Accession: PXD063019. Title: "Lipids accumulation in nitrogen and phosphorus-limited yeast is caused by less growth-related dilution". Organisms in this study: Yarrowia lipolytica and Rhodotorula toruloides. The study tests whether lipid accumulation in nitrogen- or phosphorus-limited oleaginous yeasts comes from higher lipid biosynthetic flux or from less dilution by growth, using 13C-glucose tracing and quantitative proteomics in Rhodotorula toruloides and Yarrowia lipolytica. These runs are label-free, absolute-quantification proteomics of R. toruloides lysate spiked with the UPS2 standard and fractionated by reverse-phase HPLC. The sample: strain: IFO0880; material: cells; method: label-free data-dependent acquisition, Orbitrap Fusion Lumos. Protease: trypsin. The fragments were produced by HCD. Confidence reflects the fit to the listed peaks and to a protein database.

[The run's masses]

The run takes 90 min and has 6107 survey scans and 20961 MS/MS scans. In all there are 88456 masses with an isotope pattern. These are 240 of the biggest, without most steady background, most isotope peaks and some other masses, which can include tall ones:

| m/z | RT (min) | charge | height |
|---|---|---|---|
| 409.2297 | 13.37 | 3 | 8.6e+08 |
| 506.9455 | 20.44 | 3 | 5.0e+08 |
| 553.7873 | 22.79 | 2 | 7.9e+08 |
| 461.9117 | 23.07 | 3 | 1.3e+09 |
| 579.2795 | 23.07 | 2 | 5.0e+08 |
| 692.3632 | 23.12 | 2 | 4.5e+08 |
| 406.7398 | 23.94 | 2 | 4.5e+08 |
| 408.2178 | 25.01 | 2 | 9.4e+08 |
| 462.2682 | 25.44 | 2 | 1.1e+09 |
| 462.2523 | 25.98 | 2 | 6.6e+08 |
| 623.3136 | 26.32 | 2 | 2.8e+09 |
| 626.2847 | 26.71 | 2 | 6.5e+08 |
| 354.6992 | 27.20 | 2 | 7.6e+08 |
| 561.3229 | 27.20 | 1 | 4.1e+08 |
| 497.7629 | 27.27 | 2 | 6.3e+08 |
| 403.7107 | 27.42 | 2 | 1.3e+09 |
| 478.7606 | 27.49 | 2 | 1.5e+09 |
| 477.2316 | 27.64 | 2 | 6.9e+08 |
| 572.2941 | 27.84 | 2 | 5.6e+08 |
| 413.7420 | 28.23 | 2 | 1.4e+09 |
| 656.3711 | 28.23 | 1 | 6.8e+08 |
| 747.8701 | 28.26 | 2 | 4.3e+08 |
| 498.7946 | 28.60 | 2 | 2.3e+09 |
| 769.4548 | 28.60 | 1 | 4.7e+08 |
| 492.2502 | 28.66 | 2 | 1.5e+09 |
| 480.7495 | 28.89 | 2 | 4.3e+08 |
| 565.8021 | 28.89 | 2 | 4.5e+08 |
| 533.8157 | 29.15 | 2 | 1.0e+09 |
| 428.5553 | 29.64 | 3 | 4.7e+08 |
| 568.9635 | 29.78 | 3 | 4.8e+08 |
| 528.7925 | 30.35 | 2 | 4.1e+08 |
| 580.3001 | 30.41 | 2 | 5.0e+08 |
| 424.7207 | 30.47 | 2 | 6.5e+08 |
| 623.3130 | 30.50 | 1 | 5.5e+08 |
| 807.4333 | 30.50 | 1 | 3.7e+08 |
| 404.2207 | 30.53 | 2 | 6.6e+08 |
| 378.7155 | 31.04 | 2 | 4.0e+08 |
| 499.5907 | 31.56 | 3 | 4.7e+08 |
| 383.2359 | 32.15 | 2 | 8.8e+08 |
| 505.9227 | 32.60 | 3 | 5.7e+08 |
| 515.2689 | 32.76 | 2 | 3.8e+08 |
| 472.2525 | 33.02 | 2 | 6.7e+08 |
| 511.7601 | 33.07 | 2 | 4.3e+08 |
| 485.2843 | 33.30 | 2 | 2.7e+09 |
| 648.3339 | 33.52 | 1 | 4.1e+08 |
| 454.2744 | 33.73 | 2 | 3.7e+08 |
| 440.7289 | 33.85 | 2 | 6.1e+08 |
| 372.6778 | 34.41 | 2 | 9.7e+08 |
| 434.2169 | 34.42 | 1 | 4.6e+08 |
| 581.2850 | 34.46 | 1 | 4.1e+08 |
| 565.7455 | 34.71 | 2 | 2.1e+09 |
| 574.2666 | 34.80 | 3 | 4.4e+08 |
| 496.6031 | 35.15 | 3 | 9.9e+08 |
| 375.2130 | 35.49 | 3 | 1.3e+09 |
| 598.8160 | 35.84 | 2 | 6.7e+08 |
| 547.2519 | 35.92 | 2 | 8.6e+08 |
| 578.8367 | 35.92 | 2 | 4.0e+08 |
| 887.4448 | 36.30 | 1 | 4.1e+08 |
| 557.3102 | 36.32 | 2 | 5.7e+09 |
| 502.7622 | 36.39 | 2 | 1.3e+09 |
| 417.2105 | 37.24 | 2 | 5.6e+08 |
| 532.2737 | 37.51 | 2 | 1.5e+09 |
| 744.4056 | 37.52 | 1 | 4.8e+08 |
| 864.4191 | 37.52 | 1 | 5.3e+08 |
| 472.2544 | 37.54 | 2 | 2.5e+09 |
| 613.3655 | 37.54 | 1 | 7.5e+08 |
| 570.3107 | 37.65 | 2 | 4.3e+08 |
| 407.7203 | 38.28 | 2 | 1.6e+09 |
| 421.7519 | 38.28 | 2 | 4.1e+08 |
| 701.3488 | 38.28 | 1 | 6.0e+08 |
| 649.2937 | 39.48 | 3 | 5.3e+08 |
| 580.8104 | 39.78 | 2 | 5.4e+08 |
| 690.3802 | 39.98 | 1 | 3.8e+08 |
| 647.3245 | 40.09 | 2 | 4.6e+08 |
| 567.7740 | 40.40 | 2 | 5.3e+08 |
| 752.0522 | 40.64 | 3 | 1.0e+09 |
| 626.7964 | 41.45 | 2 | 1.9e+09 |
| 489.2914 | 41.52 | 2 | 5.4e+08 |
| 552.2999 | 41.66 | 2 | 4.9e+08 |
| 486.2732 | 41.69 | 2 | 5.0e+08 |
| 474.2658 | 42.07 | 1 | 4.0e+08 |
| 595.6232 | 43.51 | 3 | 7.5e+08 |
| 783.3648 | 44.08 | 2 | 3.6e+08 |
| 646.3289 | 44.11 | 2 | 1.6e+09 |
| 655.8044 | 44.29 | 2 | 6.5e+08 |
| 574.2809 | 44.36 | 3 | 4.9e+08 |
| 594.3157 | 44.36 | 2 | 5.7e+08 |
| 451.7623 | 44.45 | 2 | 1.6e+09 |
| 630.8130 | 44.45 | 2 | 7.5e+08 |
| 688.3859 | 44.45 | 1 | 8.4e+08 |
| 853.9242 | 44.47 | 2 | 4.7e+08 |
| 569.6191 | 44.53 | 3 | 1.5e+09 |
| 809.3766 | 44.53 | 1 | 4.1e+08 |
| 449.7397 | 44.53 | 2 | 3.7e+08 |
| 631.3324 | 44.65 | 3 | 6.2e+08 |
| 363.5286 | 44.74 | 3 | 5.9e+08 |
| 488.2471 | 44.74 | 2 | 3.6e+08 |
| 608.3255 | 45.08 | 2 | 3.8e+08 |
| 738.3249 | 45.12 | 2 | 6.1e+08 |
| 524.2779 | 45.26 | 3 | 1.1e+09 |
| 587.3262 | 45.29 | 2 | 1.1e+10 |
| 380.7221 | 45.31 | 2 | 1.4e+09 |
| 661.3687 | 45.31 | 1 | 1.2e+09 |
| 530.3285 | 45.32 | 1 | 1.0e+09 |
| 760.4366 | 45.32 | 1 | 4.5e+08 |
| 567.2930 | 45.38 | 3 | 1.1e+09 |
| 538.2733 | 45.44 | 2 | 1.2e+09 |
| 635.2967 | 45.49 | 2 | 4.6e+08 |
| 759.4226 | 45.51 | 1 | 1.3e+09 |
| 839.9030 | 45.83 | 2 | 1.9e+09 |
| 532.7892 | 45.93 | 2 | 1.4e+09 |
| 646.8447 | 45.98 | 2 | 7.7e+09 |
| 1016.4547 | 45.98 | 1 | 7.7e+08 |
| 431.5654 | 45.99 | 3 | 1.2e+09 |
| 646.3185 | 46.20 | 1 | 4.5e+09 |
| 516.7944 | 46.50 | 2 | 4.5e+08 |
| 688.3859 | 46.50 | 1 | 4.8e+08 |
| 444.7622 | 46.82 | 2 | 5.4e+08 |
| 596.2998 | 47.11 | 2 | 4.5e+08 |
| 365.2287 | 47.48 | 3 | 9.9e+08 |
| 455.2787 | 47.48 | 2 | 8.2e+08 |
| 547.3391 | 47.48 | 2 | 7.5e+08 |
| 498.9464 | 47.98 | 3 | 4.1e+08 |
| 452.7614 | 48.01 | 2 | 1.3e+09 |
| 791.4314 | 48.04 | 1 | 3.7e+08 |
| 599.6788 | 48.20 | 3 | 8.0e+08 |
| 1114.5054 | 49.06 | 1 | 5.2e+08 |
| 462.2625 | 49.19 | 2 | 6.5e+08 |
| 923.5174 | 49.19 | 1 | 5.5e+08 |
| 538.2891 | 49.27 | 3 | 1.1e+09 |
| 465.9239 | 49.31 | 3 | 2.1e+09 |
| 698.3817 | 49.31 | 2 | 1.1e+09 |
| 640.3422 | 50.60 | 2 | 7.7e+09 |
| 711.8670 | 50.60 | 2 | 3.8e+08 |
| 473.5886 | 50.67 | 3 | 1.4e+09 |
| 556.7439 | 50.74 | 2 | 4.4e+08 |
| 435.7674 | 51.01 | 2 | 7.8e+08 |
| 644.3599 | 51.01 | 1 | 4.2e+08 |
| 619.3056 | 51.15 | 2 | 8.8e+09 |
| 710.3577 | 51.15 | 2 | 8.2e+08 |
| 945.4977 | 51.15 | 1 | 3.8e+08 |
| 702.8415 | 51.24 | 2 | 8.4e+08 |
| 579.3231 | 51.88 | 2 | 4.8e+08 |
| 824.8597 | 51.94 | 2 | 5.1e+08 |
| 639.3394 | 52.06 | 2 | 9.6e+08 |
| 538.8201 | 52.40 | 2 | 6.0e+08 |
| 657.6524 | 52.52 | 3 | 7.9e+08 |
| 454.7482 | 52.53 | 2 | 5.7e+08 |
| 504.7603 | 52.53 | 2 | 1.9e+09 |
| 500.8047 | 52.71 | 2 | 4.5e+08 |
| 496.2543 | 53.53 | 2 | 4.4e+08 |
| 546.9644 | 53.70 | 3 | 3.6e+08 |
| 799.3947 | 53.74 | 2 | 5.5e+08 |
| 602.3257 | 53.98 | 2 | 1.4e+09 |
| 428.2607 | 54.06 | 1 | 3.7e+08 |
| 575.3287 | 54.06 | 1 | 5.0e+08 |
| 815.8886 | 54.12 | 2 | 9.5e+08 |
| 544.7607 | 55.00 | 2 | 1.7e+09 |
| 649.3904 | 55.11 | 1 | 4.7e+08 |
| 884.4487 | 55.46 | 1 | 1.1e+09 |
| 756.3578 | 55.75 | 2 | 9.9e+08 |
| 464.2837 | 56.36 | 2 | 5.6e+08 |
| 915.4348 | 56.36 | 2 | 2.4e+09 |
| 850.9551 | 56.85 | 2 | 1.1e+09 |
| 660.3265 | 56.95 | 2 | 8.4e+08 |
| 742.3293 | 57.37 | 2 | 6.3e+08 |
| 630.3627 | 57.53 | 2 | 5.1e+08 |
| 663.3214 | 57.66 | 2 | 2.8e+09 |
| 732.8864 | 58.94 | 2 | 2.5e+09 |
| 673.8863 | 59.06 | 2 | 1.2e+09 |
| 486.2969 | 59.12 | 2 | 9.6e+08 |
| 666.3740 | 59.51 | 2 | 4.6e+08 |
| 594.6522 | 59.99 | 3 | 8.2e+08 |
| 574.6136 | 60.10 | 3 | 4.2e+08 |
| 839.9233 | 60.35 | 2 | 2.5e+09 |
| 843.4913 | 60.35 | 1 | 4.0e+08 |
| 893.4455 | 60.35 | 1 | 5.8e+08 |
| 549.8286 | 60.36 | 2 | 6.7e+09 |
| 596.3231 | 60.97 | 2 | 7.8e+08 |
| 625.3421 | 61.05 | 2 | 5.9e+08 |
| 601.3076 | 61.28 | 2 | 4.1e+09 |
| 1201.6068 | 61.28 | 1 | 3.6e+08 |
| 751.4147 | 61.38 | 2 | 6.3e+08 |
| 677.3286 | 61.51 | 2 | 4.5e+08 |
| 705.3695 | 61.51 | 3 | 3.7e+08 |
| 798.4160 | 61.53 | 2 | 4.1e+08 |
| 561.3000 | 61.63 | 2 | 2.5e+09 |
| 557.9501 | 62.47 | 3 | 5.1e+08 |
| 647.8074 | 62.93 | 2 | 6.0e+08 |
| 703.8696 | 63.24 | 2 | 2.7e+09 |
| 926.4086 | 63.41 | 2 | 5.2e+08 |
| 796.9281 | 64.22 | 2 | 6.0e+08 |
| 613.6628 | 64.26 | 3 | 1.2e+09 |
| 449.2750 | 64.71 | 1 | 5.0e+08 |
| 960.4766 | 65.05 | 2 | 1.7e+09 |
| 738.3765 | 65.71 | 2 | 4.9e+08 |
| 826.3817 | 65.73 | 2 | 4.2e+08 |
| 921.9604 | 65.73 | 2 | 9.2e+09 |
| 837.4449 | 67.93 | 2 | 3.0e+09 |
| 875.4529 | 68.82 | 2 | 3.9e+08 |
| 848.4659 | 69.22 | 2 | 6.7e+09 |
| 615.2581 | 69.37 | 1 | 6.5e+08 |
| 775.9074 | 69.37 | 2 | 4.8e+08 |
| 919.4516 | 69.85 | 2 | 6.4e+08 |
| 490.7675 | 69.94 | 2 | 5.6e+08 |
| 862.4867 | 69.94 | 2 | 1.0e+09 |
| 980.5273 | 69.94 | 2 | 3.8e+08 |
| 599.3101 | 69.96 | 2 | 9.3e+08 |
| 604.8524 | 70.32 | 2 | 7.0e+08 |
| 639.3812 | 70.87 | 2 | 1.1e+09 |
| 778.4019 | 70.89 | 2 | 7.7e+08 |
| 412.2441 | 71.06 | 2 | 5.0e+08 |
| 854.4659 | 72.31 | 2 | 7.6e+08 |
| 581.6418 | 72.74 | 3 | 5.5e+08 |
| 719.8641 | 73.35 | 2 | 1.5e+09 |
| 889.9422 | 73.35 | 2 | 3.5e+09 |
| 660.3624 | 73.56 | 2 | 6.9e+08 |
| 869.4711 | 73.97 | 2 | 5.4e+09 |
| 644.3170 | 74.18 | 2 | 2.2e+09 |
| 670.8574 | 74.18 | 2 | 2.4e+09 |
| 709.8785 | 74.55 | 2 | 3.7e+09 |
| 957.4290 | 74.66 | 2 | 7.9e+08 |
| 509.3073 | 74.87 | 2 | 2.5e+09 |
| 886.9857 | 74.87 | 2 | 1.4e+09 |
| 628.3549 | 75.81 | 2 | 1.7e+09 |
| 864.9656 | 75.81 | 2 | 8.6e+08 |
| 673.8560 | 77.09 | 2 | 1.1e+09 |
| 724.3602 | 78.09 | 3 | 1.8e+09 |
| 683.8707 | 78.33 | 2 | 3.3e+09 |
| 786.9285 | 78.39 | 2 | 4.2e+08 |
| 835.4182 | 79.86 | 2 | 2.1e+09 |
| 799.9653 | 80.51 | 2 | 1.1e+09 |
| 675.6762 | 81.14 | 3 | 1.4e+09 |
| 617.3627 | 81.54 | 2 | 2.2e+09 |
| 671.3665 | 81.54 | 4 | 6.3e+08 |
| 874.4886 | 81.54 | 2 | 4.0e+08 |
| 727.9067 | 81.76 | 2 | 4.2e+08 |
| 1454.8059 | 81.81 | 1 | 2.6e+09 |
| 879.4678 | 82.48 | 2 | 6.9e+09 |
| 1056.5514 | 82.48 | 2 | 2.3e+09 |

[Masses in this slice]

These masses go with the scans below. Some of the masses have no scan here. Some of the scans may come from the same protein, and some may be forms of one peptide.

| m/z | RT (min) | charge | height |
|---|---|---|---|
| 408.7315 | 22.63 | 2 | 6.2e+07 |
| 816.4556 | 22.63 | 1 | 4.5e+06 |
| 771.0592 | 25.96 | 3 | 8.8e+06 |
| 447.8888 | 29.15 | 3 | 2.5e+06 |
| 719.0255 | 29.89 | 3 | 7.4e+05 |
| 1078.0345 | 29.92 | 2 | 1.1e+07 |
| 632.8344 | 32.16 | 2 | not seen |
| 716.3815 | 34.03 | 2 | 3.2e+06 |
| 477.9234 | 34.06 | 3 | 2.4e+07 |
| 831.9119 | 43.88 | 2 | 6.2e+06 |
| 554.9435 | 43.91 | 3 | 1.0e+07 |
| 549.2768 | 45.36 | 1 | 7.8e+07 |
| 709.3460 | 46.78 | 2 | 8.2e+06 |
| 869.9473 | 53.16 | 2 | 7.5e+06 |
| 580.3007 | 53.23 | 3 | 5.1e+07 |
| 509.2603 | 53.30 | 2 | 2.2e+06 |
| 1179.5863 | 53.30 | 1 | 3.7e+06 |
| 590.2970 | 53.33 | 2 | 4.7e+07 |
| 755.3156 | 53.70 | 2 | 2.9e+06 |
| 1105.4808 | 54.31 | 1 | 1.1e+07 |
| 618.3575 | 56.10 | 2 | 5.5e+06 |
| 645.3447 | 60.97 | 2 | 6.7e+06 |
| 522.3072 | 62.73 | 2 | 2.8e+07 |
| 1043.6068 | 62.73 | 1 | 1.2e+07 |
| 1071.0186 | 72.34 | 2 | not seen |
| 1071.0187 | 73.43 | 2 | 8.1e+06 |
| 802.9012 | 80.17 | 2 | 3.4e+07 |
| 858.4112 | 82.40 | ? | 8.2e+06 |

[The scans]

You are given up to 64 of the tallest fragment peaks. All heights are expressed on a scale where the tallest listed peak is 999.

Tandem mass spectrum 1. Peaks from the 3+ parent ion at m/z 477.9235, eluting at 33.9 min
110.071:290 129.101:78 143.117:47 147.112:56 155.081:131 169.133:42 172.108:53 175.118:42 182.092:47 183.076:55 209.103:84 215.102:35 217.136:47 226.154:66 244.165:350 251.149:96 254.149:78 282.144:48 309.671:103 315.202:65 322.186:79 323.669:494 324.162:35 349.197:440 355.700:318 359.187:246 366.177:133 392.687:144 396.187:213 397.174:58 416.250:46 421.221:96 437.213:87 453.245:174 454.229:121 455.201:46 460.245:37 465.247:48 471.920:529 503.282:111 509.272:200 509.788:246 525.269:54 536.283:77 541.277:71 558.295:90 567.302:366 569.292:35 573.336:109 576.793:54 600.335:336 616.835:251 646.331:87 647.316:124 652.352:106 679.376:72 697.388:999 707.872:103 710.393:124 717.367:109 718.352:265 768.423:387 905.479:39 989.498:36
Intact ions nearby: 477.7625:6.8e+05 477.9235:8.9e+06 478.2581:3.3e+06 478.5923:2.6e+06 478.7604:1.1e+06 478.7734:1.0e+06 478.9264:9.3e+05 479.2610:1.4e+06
Labelled peaks: 697.388: y_7 | 471.920: p-H2O³⁺ | 323.669: b_6-H2O²⁺ | 349.197: y_7²⁺ | 768.423: y_8 | 567.302: y_11²⁺ | 244.165: y_2 | 600.335: y_6 | 110.071: imm(H) | 718.352: b_7-NH3 | 616.835: y_12²⁺ | 359.187: b_7-H2O²⁺ | 509.788: y_10²⁺ | 396.187: b_4-H2O | 509.272: b_5-H2O | 453.245: y_9²⁺ | 366.177: internal DLH | 647.316: b_6-NH3 | 454.229: internal PPSTA | 503.282: y_5 | 717.367: b_7-H2O | 652.352: y_13²⁺ | 251.149: internal LH | 558.295: y_11-H2O²⁺ | 646.331: b_6-H2O | 437.213: internal DLHA | 209.103: internal HA | 322.186: internal LHA | 129.101: y_1-H2O | 679.376: y_7-H2O | 226.154: y_2-H2O | 315.202: y_3 | 397.174: b_4-NH3 | 147.112: y_1 | 183.076: b_2-NH3 | 172.108: a_2 | 465.247: b_9²⁺ | 282.144: b_3-NH3 | 182.092: b_2-H2O | 416.250: y_4 | 905.479: y_9 | 324.162: b_6-NH3²⁺ | 215.102: internal VD
Best match: QAVDLHAPPSTAPK (confident)

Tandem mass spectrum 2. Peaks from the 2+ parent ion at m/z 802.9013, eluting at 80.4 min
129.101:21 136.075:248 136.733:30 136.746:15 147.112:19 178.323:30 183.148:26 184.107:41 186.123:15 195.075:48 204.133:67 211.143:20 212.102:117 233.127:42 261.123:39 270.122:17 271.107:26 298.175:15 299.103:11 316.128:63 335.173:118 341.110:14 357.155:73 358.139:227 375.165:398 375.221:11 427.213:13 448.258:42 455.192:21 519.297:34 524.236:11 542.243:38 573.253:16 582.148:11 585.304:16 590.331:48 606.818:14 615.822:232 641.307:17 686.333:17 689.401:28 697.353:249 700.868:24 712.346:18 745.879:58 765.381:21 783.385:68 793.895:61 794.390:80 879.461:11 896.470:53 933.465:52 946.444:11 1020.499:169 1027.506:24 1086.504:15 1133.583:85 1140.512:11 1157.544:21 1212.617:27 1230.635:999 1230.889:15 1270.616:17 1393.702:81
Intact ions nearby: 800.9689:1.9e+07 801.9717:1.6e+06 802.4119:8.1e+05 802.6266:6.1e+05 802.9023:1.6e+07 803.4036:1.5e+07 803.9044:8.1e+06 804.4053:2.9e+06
Labelled peaks: 1230.635: y_12 | 375.165: b_3 | 697.353: y_13²⁺ | 136.075: imm(Y) | 615.822: y_12²⁺ | 358.139: b_3-NH3 | 1020.499: y_10 | 335.173: y_3 | 212.102: b_2 | 1133.583: y_11 | 1393.702: y_13 | 794.390: p-NH3²⁺ | 357.155: b_3-H2O | 204.133: y_2 | 793.895: p-H2O²⁺ | 745.879: y_14²⁺ | 933.465: y_9 | 590.331: y_6 | 195.075: b_2-NH3 | 448.258: y_4 | 233.127: internal PY-CO | 184.107: a_2 | 261.123: internal PY | 542.243: internal PLSED | 519.297: y_5 | 689.401: y_7 | 1212.617: y_12-H2O | 183.148: internal PL-CO | 455.192: b_4-NH3 | 1157.544: b_11 | 129.101: y_1-H2O | 211.143: internal PL | 147.112: y_1 | 1270.616: b_12 | 641.307: internal PLSEDV | 585.304: b_5 | 298.175: internal PLS | 186.123: y_2-H2O | 1086.504: b_10 | 606.818: y_12-H2O²⁺ | 1140.512: b_11-NH3
Best match: NPYPLSEDVAAIMGK (confident)

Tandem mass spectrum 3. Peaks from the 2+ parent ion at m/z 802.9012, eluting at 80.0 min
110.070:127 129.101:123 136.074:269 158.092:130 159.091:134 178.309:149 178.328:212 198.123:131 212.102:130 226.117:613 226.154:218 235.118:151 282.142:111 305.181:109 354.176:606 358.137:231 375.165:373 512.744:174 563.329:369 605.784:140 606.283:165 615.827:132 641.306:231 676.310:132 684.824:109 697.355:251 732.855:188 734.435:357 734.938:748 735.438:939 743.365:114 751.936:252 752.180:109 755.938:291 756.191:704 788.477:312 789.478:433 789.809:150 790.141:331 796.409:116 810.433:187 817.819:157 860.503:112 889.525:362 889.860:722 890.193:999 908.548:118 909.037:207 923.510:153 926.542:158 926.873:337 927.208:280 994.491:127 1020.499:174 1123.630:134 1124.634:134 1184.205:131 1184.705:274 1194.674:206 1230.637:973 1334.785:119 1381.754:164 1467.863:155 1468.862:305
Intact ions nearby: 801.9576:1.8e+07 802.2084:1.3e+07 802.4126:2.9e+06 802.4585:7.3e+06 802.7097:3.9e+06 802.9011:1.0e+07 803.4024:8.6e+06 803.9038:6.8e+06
Same precursor as scan 2 and at about the same time. Shared peaks include that scan's b_2, b_3, y_10, y_12, y_12²⁺ and y_13²⁺.
Labelled peaks: 1230.637: y_12 | 375.165: b_3 | 136.074: imm(Y) | 697.355: y_13²⁺ | 358.137: b_3-NH3 | 1020.499: y_10 | 615.827: y_12²⁺ | 212.102: b_2 | 129.101: y_1-H2O
Best match: NPYPLSEDVAAIMGK (possible)

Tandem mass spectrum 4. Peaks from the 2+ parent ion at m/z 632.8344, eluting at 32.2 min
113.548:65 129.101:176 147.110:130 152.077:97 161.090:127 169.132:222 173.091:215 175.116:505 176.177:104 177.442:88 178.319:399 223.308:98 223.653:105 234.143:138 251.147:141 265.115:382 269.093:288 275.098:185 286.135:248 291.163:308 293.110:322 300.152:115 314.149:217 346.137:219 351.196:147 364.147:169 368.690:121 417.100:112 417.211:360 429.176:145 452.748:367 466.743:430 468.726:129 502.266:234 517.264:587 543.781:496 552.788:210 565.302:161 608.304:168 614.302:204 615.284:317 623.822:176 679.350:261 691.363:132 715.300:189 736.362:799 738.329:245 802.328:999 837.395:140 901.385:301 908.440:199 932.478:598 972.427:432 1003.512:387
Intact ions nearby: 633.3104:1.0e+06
Labelled peaks: 736.362: b_7 | 932.478: b_9 | 543.781: b_11-H2O²⁺ | 466.743: b_9²⁺ | 1003.512: b_10 | 417.211: b_8²⁺ | 679.350: b_6 | 502.266: b_10²⁺ | 552.788: b_11²⁺ | 623.822: p-H2O²⁺ | 608.304: b_5 | 251.147: b_2 | 161.090: y_2 | 368.690: b_7²⁺
Best match: HLQTQAGPVATAA (probable)

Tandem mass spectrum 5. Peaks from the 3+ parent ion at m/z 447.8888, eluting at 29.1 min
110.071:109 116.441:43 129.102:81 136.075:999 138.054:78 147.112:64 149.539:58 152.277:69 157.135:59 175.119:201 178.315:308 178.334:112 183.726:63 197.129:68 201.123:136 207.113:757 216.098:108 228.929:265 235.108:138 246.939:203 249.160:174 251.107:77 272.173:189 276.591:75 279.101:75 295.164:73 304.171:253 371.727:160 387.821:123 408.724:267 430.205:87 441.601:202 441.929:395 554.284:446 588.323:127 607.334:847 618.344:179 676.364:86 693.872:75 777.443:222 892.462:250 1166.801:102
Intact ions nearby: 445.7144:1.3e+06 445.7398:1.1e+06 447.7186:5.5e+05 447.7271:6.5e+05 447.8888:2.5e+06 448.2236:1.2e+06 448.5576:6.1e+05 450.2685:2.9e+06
Labelled peaks: 136.075: imm(Y) | 607.334: y_5 | 207.113: a_2 | 554.284: y_10²⁺ | 304.171: y_5²⁺ | 892.462: y_8 | 777.443: y_7 | 175.119: y_1 | 272.173: y_2 | 235.108: b_2 | 110.071: imm(H) | 216.098: internal SQ | 295.164: y_5-H2O²⁺
Best match: AYSQDGLPHTPR (confident)

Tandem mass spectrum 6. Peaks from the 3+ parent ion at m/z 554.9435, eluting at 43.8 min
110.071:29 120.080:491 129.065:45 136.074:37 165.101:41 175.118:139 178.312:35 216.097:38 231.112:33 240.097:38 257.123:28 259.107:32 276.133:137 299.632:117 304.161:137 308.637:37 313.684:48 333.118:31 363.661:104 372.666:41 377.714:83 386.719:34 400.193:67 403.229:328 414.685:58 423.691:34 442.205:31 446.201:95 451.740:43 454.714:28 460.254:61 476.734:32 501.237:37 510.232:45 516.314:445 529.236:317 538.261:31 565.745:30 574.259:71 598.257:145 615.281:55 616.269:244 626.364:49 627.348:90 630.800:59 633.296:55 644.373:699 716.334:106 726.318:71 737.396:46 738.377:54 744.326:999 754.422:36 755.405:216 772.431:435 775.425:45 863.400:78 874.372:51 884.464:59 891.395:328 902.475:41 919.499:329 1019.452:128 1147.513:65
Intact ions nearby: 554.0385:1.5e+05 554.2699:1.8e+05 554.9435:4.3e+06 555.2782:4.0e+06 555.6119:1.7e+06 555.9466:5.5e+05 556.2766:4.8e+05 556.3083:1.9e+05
Labelled peaks: 744.326: b_6 | 644.373: y_5 | 120.080: imm(F) | 516.314: y_4 | 772.431: y_6 | 919.499: y_7 | 403.229: y_3 | 891.395: b_7 | 529.236: b_4 | 616.269: b_5 | 755.405: y_6-NH3 | 598.257: b_5-H2O | 175.118: y_1 | 276.133: internal QF | 304.161: y_2 | 1019.452: b_8 | 299.632: b_5-H2O²⁺ | 716.334: a_6 | 363.661: b_6-H2O²⁺ | 446.201: b_7²⁺ | 627.348: y_5-NH3 | 377.714: y_6-H2O²⁺ | 863.400: a_7 | 574.259: b_9²⁺ | 726.318: b_6-H2O | 400.193: b_3 | 1147.513: b_9 | 460.254: y_7²⁺ | 630.800: b_10²⁺ | 874.372: b_7-NH3 | 626.364: y_5-H2O | 313.684: y_5-H2O²⁺ | 510.232: b_8²⁺ | 451.740: y_7-NH3²⁺ | 372.666: b_6²⁺ | 902.475: y_7-NH3 | 216.097: internal SQ | 501.237: a_4 | 308.637: b_5²⁺ | 754.422: y_6-H2O | 386.719: y_6²⁺ | 565.745: b_9-NH3²⁺ | 257.123: internal QQ
Best match: RENESQFQQLVER (confident)

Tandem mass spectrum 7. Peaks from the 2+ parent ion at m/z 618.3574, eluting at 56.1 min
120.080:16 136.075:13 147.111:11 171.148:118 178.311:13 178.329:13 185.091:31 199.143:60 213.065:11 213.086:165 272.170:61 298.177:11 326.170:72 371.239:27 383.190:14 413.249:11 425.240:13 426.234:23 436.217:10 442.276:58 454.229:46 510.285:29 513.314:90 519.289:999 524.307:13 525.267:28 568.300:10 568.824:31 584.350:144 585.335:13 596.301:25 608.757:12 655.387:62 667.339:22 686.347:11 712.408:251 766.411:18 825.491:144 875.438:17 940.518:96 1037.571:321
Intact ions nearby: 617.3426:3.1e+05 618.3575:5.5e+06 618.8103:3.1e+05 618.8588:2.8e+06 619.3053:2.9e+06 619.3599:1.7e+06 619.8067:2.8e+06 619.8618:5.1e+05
Labelled peaks: 519.289: y_11²⁺ | 1037.571: y_11 | 712.408: y_8 | 213.086: internal PD | 825.491: y_9 | 584.350: y_6 | 171.148: a_2 | 940.518: y_10 | 513.314: y_5 | 326.170: internal PDL | 655.387: y_7 | 272.170: y_2 | 199.143: b_2 | 442.276: y_4 | 454.229: internal PDLGA | 185.091: internal PD-CO | 568.824: y_12²⁺ | 510.285: y_11-H2O²⁺ | 525.267: internal PDLGAA | 371.239: y_3 | 383.190: internal PDLG | 425.240: internal VPDL | 524.307: b_5 | 413.249: y_9²⁺
Best match: VVPDLGAAAAVPR (confident)

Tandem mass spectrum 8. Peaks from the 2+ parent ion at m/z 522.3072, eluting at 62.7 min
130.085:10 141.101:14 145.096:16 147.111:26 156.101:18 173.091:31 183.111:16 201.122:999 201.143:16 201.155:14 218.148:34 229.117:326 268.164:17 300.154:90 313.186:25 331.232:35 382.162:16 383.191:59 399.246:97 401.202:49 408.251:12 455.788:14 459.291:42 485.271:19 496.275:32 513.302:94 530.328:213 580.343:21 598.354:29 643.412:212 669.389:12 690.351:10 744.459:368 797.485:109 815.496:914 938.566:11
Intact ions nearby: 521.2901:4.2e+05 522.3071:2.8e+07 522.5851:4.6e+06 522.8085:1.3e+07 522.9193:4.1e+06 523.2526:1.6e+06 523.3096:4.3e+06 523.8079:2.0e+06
Labelled peaks: 201.122: a_2 | 815.496: y_8 | 744.459: y_7 | 229.117: b_2 | 530.328: y_5 | 643.412: y_6 | 797.485: y_8-H2O | 399.246: y_8-H2O²⁺ | 513.302: p-H2O²⁺ | 300.154: b_3 | 383.191: b_4-H2O | 401.202: b_4 | 459.291: y_4 | 331.232: y_3 | 218.148: y_2 | 496.275: b_5-H2O | 173.091: internal AT | 147.111: y_1 | 313.186: internal LAQ | 145.096: internal AT-CO | 455.788: y_9-H2O²⁺ | 408.251: y_8²⁺ | 130.085: y_1-NH3
Best match: DIATLAQIAK (confident)

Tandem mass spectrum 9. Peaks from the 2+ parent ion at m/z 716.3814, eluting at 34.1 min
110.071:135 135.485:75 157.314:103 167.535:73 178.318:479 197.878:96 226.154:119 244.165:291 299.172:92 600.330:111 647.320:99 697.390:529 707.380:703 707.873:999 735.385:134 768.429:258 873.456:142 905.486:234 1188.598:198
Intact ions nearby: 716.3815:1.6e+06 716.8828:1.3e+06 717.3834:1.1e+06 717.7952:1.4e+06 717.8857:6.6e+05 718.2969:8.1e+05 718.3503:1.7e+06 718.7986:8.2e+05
Same neutral mass as scan 1, at another charge and at about the same time. The peaks in common include that scan's y_2, y_6, y_7, y_8 and y_9.
Labelled peaks: 707.873: p-NH3²⁺ | 707.380: p-H2O²⁺ | 697.390: y_7 | 244.165: y_2 | 768.429: y_8 | 905.486: y_9 | 1188.598: b_12 | 110.071: imm(H) | 735.385: b_7 | 226.154: y_2-H2O | 600.330: y_6 | 647.320: b_6-NH3 | 299.172: b_3
Best match: QAVDLHAPPSTAPK (probable)

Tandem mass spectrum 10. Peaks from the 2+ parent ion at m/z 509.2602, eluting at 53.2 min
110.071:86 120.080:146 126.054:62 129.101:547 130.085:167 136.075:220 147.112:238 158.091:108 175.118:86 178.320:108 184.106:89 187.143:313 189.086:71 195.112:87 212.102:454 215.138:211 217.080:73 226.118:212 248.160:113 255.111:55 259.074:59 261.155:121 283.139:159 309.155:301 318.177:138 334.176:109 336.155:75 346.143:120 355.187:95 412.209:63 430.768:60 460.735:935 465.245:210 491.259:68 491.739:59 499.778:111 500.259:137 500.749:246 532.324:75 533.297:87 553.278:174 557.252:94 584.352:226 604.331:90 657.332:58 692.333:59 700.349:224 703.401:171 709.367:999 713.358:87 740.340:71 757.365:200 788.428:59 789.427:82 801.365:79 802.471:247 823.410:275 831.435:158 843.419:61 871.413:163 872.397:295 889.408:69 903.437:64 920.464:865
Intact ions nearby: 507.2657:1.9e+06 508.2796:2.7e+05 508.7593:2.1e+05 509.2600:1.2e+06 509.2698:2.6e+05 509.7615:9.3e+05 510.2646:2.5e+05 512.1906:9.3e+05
Labelled peaks: 709.367: y_6 | 460.735: y_8²⁺ | 920.464: y_8 | 129.101: y_1-H2O | 212.102: internal PN | 309.155: b_3 | 823.410: y_7 | 500.749: p-NH3²⁺ | 147.112: y_1 | 700.349: b_6 | 465.245: y_4 | 757.365: b_7 | 553.278: b_5 | 130.085: y_1-NH3 | 871.413: b_8 | 120.080: imm(F) | 318.177: y_3 | 500.259: p-H2O²⁺ | 261.155: y_2 | 355.187: y_6²⁺ | 184.106: internal PN-CO | 195.112: b_2 | 740.340: b_7-NH3 | 903.437: y_8-NH3 | 412.209: y_7²⁺ | 843.419: a_8 | 692.333: y_6-NH3
Best match: PPNPFFGNK (confident)

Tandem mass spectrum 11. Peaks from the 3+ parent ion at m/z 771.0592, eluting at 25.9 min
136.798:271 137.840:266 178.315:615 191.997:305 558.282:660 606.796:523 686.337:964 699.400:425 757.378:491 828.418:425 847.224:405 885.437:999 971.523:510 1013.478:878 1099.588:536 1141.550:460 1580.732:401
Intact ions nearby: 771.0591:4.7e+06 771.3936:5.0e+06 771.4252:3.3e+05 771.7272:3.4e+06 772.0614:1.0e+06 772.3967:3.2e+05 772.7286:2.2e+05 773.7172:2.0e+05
Labelled peaks: 885.437: b_8 | 686.337: b_6 | 1013.478: b_9 | 558.282: b_5 | 1099.588: y_9 | 606.796: b_11²⁺ | 971.523: y_8 | 757.378: b_7 | 1141.550: b_10
Best match: RAQMAQAQQQAQQQQQQALK (probable)

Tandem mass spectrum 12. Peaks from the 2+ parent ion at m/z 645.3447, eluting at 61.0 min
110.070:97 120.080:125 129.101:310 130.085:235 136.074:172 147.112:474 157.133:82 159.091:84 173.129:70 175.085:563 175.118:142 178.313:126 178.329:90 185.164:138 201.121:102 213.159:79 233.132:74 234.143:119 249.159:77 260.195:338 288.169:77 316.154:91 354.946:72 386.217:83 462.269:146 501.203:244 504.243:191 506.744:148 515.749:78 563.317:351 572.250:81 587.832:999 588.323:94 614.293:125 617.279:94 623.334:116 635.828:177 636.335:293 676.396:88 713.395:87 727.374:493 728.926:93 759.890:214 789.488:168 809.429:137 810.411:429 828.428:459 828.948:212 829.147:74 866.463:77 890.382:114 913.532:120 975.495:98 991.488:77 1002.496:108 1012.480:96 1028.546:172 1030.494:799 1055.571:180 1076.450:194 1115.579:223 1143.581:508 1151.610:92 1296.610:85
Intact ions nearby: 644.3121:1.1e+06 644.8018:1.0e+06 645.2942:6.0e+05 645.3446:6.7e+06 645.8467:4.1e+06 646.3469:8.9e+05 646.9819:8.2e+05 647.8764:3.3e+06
Labelled peaks: nothing assigned
Best match: no peptide assigned

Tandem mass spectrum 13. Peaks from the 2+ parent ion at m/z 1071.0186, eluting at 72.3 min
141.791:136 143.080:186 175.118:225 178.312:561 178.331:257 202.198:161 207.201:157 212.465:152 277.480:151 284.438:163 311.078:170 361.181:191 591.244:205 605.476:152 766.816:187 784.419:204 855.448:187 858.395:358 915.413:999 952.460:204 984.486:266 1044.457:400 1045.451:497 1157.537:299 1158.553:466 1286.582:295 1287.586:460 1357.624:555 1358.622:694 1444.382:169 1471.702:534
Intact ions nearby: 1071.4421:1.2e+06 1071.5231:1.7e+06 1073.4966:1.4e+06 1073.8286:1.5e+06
Labelled peaks: 915.413: y_9 | 1358.622: y_13 iso1 | 1357.624: y_13 | 1287.586: y_12 iso1 | 1044.457: y_10 | 858.395: y_8 | 1157.537: y_11 | 1286.582: y_12 | 984.486: b_10 | 175.118: y_1 | 591.244: y_5 | 784.419: b_8 | 361.181: y_3 | 855.448: b_9 | 143.080: b_2
Best match: AAELSAQLAELEGPAVDDADR (confident)

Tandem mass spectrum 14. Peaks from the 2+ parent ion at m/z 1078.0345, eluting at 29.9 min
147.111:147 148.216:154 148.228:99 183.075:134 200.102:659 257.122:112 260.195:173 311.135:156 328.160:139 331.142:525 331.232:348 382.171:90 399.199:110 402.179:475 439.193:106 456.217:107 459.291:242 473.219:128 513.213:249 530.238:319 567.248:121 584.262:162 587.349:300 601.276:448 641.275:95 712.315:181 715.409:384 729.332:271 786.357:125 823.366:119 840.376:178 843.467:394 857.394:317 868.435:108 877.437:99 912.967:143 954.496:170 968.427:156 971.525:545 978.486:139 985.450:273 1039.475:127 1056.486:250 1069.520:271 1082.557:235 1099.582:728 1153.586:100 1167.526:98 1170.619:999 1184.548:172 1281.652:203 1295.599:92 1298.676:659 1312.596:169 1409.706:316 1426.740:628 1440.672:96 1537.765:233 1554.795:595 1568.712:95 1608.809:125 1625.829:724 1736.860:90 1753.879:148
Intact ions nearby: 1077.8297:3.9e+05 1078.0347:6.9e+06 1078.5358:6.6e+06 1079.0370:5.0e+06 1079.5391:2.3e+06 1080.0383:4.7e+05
Compared with scan 11, the neutral mass is about 156.10 Da lighter. Shared peaks include scan 11's y_8 and y_9. Moved by the same mass: that scan's b_5 to 402.179 (b_4 here), b_6 to 530.238 (b_5 here), b_7 to 601.276 (b_6 here), b_8 to 729.332 (b_7 here), b_9 to 857.394 (b_8 here).
Labelled peaks: 1170.619: y_10 | 1099.582: y_9 | 1625.829: y_14 | 1298.676: y_11 | 200.102: b_2 | 1426.740: y_12 | 1554.795: y_13 | 971.525: y_8 | 331.142: b_3 | 402.179: b_4 | 601.276: b_6 | 843.467: y_7 | 715.409: y_6 | 331.232: y_3 | 530.238: b_5 | 857.394: b_8 | 1409.706: y_12-NH3 | 587.349: y_5 | 985.450: b_9 | 729.332: b_7 | 1069.520: p-NH3²⁺ | 1056.486: b_10 | 513.213: b_5-NH3 | 459.291: y_4 | 1082.557: y_9-NH3 | 1537.765: y_13-NH3 | 1281.652: y_11-NH3 | 260.195: y_2 | 1184.548: b_11 | 954.496: y_8-NH3 | 1312.596: b_12 | 968.427: b_9-NH3 | 1753.879: y_15 | 147.111: y_1 | 912.967: y_16²⁺ | 328.160: internal QAQ | 978.486: y_17²⁺ | 183.075: b_2-NH3 | 1608.809: y_14-NH3 | 257.122: internal QQ | 399.199: internal AQAQ | 456.217: internal QAQQ | 1153.586: y_10-NH3 | 1167.526: b_11-NH3 | 1440.672: b_13 | 1568.712: b_14 | 1736.860: y_15-NH3
Best match: AQMAQAQQQAQQQQQQALK (confident)

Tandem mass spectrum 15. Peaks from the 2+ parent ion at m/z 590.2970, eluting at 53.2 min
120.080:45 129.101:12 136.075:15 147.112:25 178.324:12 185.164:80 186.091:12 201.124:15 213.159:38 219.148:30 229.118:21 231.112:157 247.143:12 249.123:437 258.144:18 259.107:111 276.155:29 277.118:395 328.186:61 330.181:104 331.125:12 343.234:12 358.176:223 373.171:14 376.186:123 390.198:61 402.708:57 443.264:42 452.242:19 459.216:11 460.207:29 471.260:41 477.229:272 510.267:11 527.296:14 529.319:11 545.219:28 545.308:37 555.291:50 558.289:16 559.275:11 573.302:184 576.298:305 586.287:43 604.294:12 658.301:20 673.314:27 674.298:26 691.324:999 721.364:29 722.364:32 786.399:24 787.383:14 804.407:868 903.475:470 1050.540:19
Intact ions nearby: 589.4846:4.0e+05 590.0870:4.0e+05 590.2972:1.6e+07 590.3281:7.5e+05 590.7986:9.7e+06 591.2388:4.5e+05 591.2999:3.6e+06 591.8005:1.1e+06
Labelled peaks: 691.324: y_6 | 804.407: y_7 | 903.475: y_8 | 249.123: a_2 | 277.118: b_2 | 576.298: y_5 | 477.229: y_4 | 358.176: b_3-H2O | 376.186: b_3 | 259.107: b_2-H2O | 185.164: internal VI-CO | 390.198: y_3 | 328.186: internal VID | 402.708: y_7²⁺ | 120.080: imm(F) | 586.287: b_5-H2O | 471.260: b_4-H2O | 213.159: internal VI | 219.148: internal FV-CO | 276.155: y_2 | 460.207: y_4-NH3 | 673.314: y_6-H2O | 674.298: y_6-NH3 | 147.112: y_1 | 786.399: y_7-H2O | 229.118: internal ID | 452.242: y_8²⁺ | 1050.540: y_9 | 258.144: y_2-H2O | 558.289: y_5-H2O | 201.124: internal ID-CO | 787.383: y_7-NH3 | 373.171: y_3-NH3 | 604.294: b_5 | 129.101: y_1-H2O | 331.125: internal SNE | 247.143: internal FV | 559.275: y_5-NH3 | 459.216: y_4-H2O
Best match: EFVIDVSNEK (confident)

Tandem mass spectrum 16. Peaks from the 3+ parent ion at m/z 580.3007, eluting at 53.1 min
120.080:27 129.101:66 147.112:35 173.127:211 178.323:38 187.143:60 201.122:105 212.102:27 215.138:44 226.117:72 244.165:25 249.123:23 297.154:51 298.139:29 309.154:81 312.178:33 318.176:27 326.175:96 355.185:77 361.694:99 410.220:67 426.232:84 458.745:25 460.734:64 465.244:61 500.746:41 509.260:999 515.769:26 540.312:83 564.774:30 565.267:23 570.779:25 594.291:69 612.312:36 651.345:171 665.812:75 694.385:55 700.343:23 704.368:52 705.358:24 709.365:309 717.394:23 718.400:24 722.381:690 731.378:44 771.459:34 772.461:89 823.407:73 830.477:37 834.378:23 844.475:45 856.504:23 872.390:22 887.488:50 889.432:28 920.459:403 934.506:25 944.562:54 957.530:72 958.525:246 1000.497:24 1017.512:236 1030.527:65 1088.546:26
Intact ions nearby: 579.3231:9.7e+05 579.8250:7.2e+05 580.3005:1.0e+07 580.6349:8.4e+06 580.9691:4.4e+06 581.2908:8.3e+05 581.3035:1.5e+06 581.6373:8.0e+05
Against scan 10, the neutral mass is about 721.37 Da heavier. Shared peaks include scan 10's y_1, y_3, y_4, y_6, y_6²⁺, y_7, y_8 and y_8²⁺. Moved by the same mass: that scan's b_3 to 1030.527 (b_10 here).
Labelled peaks: 509.260: y_9²⁺ | 722.381: b_7 | 920.459: y_8 | 709.365: y_6 | 1017.512: y_9 | 651.345: b_6 | 361.694: b_7²⁺ | 326.175: b_6²⁺ | 426.232: b_4 | 309.154: internal PPN | 355.185: y_6²⁺ | 823.407: y_7 | 226.117: internal PQ | 410.220: b_8²⁺ | 129.101: y_1-H2O | 1030.527: b_10 | 460.734: y_8²⁺ | 465.244: y_4 | 694.385: a_7 | 704.368: b_7-H2O | 297.154: internal PQA | 500.746: y_9-NH3²⁺ | 612.312: y_5 | 147.112: y_1 | 298.139: internal PAE | 318.176: y_3 | 212.102: internal PN | 120.080: imm(F) | 515.769: b_10²⁺ | 1088.546: y_10 | 458.745: b_9²⁺ | 705.358: b_7-NH3 | 700.343: internal PPNPFF
Best match: KPAEPQAPPNPFFGNK (confident)

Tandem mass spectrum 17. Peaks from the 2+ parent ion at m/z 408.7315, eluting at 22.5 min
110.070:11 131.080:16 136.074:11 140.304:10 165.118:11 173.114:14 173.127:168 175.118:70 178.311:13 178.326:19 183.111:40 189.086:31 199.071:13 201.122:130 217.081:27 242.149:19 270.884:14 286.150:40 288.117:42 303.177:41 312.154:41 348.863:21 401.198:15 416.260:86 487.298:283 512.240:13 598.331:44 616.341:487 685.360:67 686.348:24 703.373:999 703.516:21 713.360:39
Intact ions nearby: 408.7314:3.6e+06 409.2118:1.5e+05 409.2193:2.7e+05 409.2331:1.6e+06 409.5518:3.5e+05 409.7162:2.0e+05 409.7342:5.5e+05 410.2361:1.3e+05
Labelled peaks: 703.373: y_6 | 616.341: y_5 | 487.298: y_4 | 173.127: a_2 | 201.122: b_2 | 416.260: y_3 | 175.118: y_1 | 685.360: y_6-H2O | 598.331: y_5-H2O | 288.117: internal SEA | 312.154: b_3-H2O | 303.177: y_2 | 286.150: y_2-NH3 | 183.111: b_2-H2O | 189.086: internal SE-CO | 217.081: internal SE | 686.348: y_6-NH3 | 242.149: internal LQ | 401.198: b_4 | 199.071: internal SE-H2O
Best match: ISEALQR (confident)

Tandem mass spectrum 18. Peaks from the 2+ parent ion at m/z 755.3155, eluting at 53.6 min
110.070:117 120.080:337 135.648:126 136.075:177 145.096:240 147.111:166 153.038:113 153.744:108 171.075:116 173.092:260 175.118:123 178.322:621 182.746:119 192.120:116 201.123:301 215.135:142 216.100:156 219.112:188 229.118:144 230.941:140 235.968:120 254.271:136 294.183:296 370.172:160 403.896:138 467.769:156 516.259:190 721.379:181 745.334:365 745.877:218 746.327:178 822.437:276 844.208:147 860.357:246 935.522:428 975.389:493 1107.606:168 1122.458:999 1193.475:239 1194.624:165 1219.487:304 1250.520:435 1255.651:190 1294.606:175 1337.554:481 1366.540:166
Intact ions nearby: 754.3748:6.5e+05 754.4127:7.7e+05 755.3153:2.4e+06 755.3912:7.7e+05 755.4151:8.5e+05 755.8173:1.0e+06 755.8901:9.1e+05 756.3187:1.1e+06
Labelled peaks: 1122.458: y_8 | 975.389: y_7 | 1337.554: y_11 | 1250.520: y_10 | 745.334: y_5 | 120.080: imm(F) | 201.123: internal DL-CO | 173.092: b_2 | 860.357: y_6 | 145.096: a_2 | 1193.475: y_9 | 516.259: y_3 | 219.112: internal AF | 370.172: b_5-H2O | 216.100: internal ASG | 229.118: internal DL | 175.118: y_1
Best match: TASGAFDDNDLC(+125.05)R (confident)

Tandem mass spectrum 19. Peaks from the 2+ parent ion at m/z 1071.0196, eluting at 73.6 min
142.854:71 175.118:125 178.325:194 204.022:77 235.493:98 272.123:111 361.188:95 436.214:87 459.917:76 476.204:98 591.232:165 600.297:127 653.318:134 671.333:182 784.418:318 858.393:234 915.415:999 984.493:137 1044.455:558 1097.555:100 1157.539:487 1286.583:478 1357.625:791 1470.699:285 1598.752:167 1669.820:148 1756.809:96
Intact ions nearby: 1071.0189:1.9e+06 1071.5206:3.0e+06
The same precursor as scan 13. The peaks in common include that scan's y_3, y_5, y_8, y_9, y_10, y_11, y_12 and y_13.
Labelled peaks: 915.415: y_9 | 1357.625: y_13 | 1044.455: y_10 | 1157.539: y_11 | 1286.583: y_12 | 784.418: b_8 | 1470.699: y_14 | 858.393: y_8 | 671.333: b_7 | 1598.752: y_15 | 591.232: y_5 | 1669.820: y_16 | 984.493: b_10 | 653.318: b_7-H2O | 175.118: y_1 | 272.123: b_3 | 476.204: y_4 | 1756.809: y_17 | 361.188: y_3
Best match: AAELSAQLAELEGPAVDDADR (confident)

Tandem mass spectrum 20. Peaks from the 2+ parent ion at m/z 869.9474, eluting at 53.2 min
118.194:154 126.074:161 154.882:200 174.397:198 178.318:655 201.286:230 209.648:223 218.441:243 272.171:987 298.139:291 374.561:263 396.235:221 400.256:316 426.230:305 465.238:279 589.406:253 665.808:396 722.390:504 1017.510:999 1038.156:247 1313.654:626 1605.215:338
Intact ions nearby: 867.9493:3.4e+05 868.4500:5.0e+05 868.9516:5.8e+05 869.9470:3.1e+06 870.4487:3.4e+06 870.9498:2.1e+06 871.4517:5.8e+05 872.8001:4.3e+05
Same neutral mass as scan 16, in a different charge state and at about the same time. The peaks in common include scan 16's b_4, b_7, y_4 and y_9.
Labelled peaks: 1017.510: y_9 | 1313.654: y_12 | 722.390: b_7 | 426.230: b_4 | 298.139: internal PAE | 465.238: y_4
Best match: KPAEPQAPPNPFFGNK (possible)

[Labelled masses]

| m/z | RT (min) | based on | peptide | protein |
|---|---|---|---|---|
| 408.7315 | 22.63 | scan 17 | ISEALQR | Pol II transcription elongation factor (A0A0K3C9I1) |
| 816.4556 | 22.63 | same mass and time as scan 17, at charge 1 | ISEALQR | Pol II transcription elongation factor (A0A0K3C9I1) |
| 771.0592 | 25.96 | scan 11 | RAQMAQAQQQAQQQQQQALK | BY PROTMAP: gi|472587559|gb|EMS25055.1| Pab1 binding protein [Rhodosporidium toruloides NP11] gi|647398607|emb|CDR42659.1| RHTO0S07e02674g1_1 [Rhodosporidium toruloides] (A0A0K3CH13) |
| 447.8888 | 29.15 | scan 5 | AYSQDGLPHTPR | FGENESH: predicted gene_1.549 protein (A0A0K3C781) |
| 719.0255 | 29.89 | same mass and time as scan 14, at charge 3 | AQMAQAQQQAQQQQQQALK | BY PROTMAP: gi|472587559|gb|EMS25055.1| Pab1 binding protein [Rhodosporidium toruloides NP11] gi|647398607|emb|CDR42659.1| RHTO0S07e02674g1_1 [Rhodosporidium toruloides] (A0A0K3CH13) |
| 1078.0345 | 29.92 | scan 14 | AQMAQAQQQAQQQQQQALK | BY PROTMAP: gi|472587559|gb|EMS25055.1| Pab1 binding protein [Rhodosporidium toruloides NP11] gi|647398607|emb|CDR42659.1| RHTO0S07e02674g1_1 [Rhodosporidium toruloides] (A0A0K3CH13) |
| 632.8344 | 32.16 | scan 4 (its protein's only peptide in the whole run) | HLQTQAGPVATAA | FGENESH: predicted gene_1.669 protein (A0A0K3C7L3) (rests on one peptide) |
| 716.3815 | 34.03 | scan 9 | QAVDLHAPPSTAPK | BY PROTMAP: gi|472587559|gb|EMS25055.1| Pab1 binding protein [Rhodosporidium toruloides NP11] gi|647398607|emb|CDR42659.1| RHTO0S07e02674g1_1 [Rhodosporidium toruloides] (A0A0K3CH13) |
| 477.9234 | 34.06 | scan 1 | QAVDLHAPPSTAPK | BY PROTMAP: gi|472587559|gb|EMS25055.1| Pab1 binding protein [Rhodosporidium toruloides NP11] gi|647398607|emb|CDR42659.1| RHTO0S07e02674g1_1 [Rhodosporidium toruloides] (A0A0K3CH13) |
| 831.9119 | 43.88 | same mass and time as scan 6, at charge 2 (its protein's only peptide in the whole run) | RENESQFQQLVER | KU80 (rests on one peptide) |
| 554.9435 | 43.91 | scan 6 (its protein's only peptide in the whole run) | RENESQFQQLVER | KU80 (rests on one peptide) |
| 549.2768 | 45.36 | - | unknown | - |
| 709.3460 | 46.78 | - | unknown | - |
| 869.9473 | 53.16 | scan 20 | KPAEPQAPPNPFFGNK (uncertain) | BY PROTMAP: gi|472587559|gb|EMS25055.1| Pab1 binding protein [Rhodosporidium toruloides NP11] gi|647398607|emb|CDR42659.1| RHTO0S07e02674g1_1 [Rhodosporidium toruloides] (A0A0K3CH13), if the peptide is right |
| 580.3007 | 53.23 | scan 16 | KPAEPQAPPNPFFGNK | BY PROTMAP: gi|472587559|gb|EMS25055.1| Pab1 binding protein [Rhodosporidium toruloides NP11] gi|647398607|emb|CDR42659.1| RHTO0S07e02674g1_1 [Rhodosporidium toruloides] (A0A0K3CH13) |
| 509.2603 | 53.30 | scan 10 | PPNPFFGNK | BY PROTMAP: gi|472587559|gb|EMS25055.1| Pab1 binding protein [Rhodosporidium toruloides NP11] gi|647398607|emb|CDR42659.1| RHTO0S07e02674g1_1 [Rhodosporidium toruloides] (A0A0K3CH13) |
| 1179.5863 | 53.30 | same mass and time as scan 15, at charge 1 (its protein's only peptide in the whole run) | EFVIDVSNEK | Proteophosphoglycan ppg4 (A0A0K3CK07) (rests on one peptide) |
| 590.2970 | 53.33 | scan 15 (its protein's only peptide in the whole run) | EFVIDVSNEK | Proteophosphoglycan ppg4 (A0A0K3CK07) (rests on one peptide) |
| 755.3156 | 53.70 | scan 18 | TASGAFDDNDLC(+125.05)R | linoleate 8R-lipoxygenase (A0A0K3CJB8) |
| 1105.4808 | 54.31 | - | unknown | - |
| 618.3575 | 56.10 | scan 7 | VVPDLGAAAAVPR | FGENESH: predicted gene_1.549 protein (A0A0K3C781) |
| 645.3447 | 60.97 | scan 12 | unknown | - |
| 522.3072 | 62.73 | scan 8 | DIATLAQIAK | linoleate 8R-lipoxygenase (A0A0K3CJB8) |
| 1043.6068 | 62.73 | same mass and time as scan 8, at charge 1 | DIATLAQIAK | linoleate 8R-lipoxygenase (A0A0K3CJB8) |
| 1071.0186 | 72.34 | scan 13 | AAELSAQLAELEGPAVDDADR | Pol II transcription elongation factor (A0A0K3C9I1) |
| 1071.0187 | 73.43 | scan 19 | AAELSAQLAELEGPAVDDADR | Pol II transcription elongation factor (A0A0K3C9I1) |
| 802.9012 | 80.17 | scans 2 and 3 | NPYPLSEDVAAIMGK | BY PROTMAP: gi|472587559|gb|EMS25055.1| Pab1 binding protein [Rhodosporidium toruloides NP11] gi|647398607|emb|CDR42659.1| RHTO0S07e02674g1_1 [Rhodosporidium toruloides] (A0A0K3CH13) |
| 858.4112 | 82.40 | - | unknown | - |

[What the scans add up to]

- Scans 1, 2, 9, 10, 11, 14 and 16: 6 peptides of BY PROTMAP: gi|472587559|gb|EMS25055.1| Pab1 binding protein [Rhodosporidium toruloides NP11] gi|647398607|emb|CDR42659.1| RHTO0S07e02674g1_1 [Rhodosporidium toruloides] (FGENESH: predicted gene_7.56, A0A0K3CH13). These scans cover residues 68-81, 380-399, 418-432 and 618-633 of its 957 residues. Scans 3 and 20 may belong here too.
- Scans 5 and 7: 2 peptides of FGENESH: predicted gene_1.549 protein (FGENESH: predicted gene_1.549, A0A0K3C781). These scans cover residues 162-174 and 731-742 of its 908 residues.
- Scans 8 and 18: 2 peptides of linoleate 8R-lipoxygenase (FGENESH: predicted gene_11.116, A0A0K3CJB8). These scans cover residues 92-101 and 462-474 of its 1107 residues.
- Scans 13, 17 and 19: 2 peptides of Pol II transcription elongation factor (FGENESH: predicted gene_2.220, A0A0K3C9I1). These scans cover residues 449-469 and 499-505 of its 587 residues.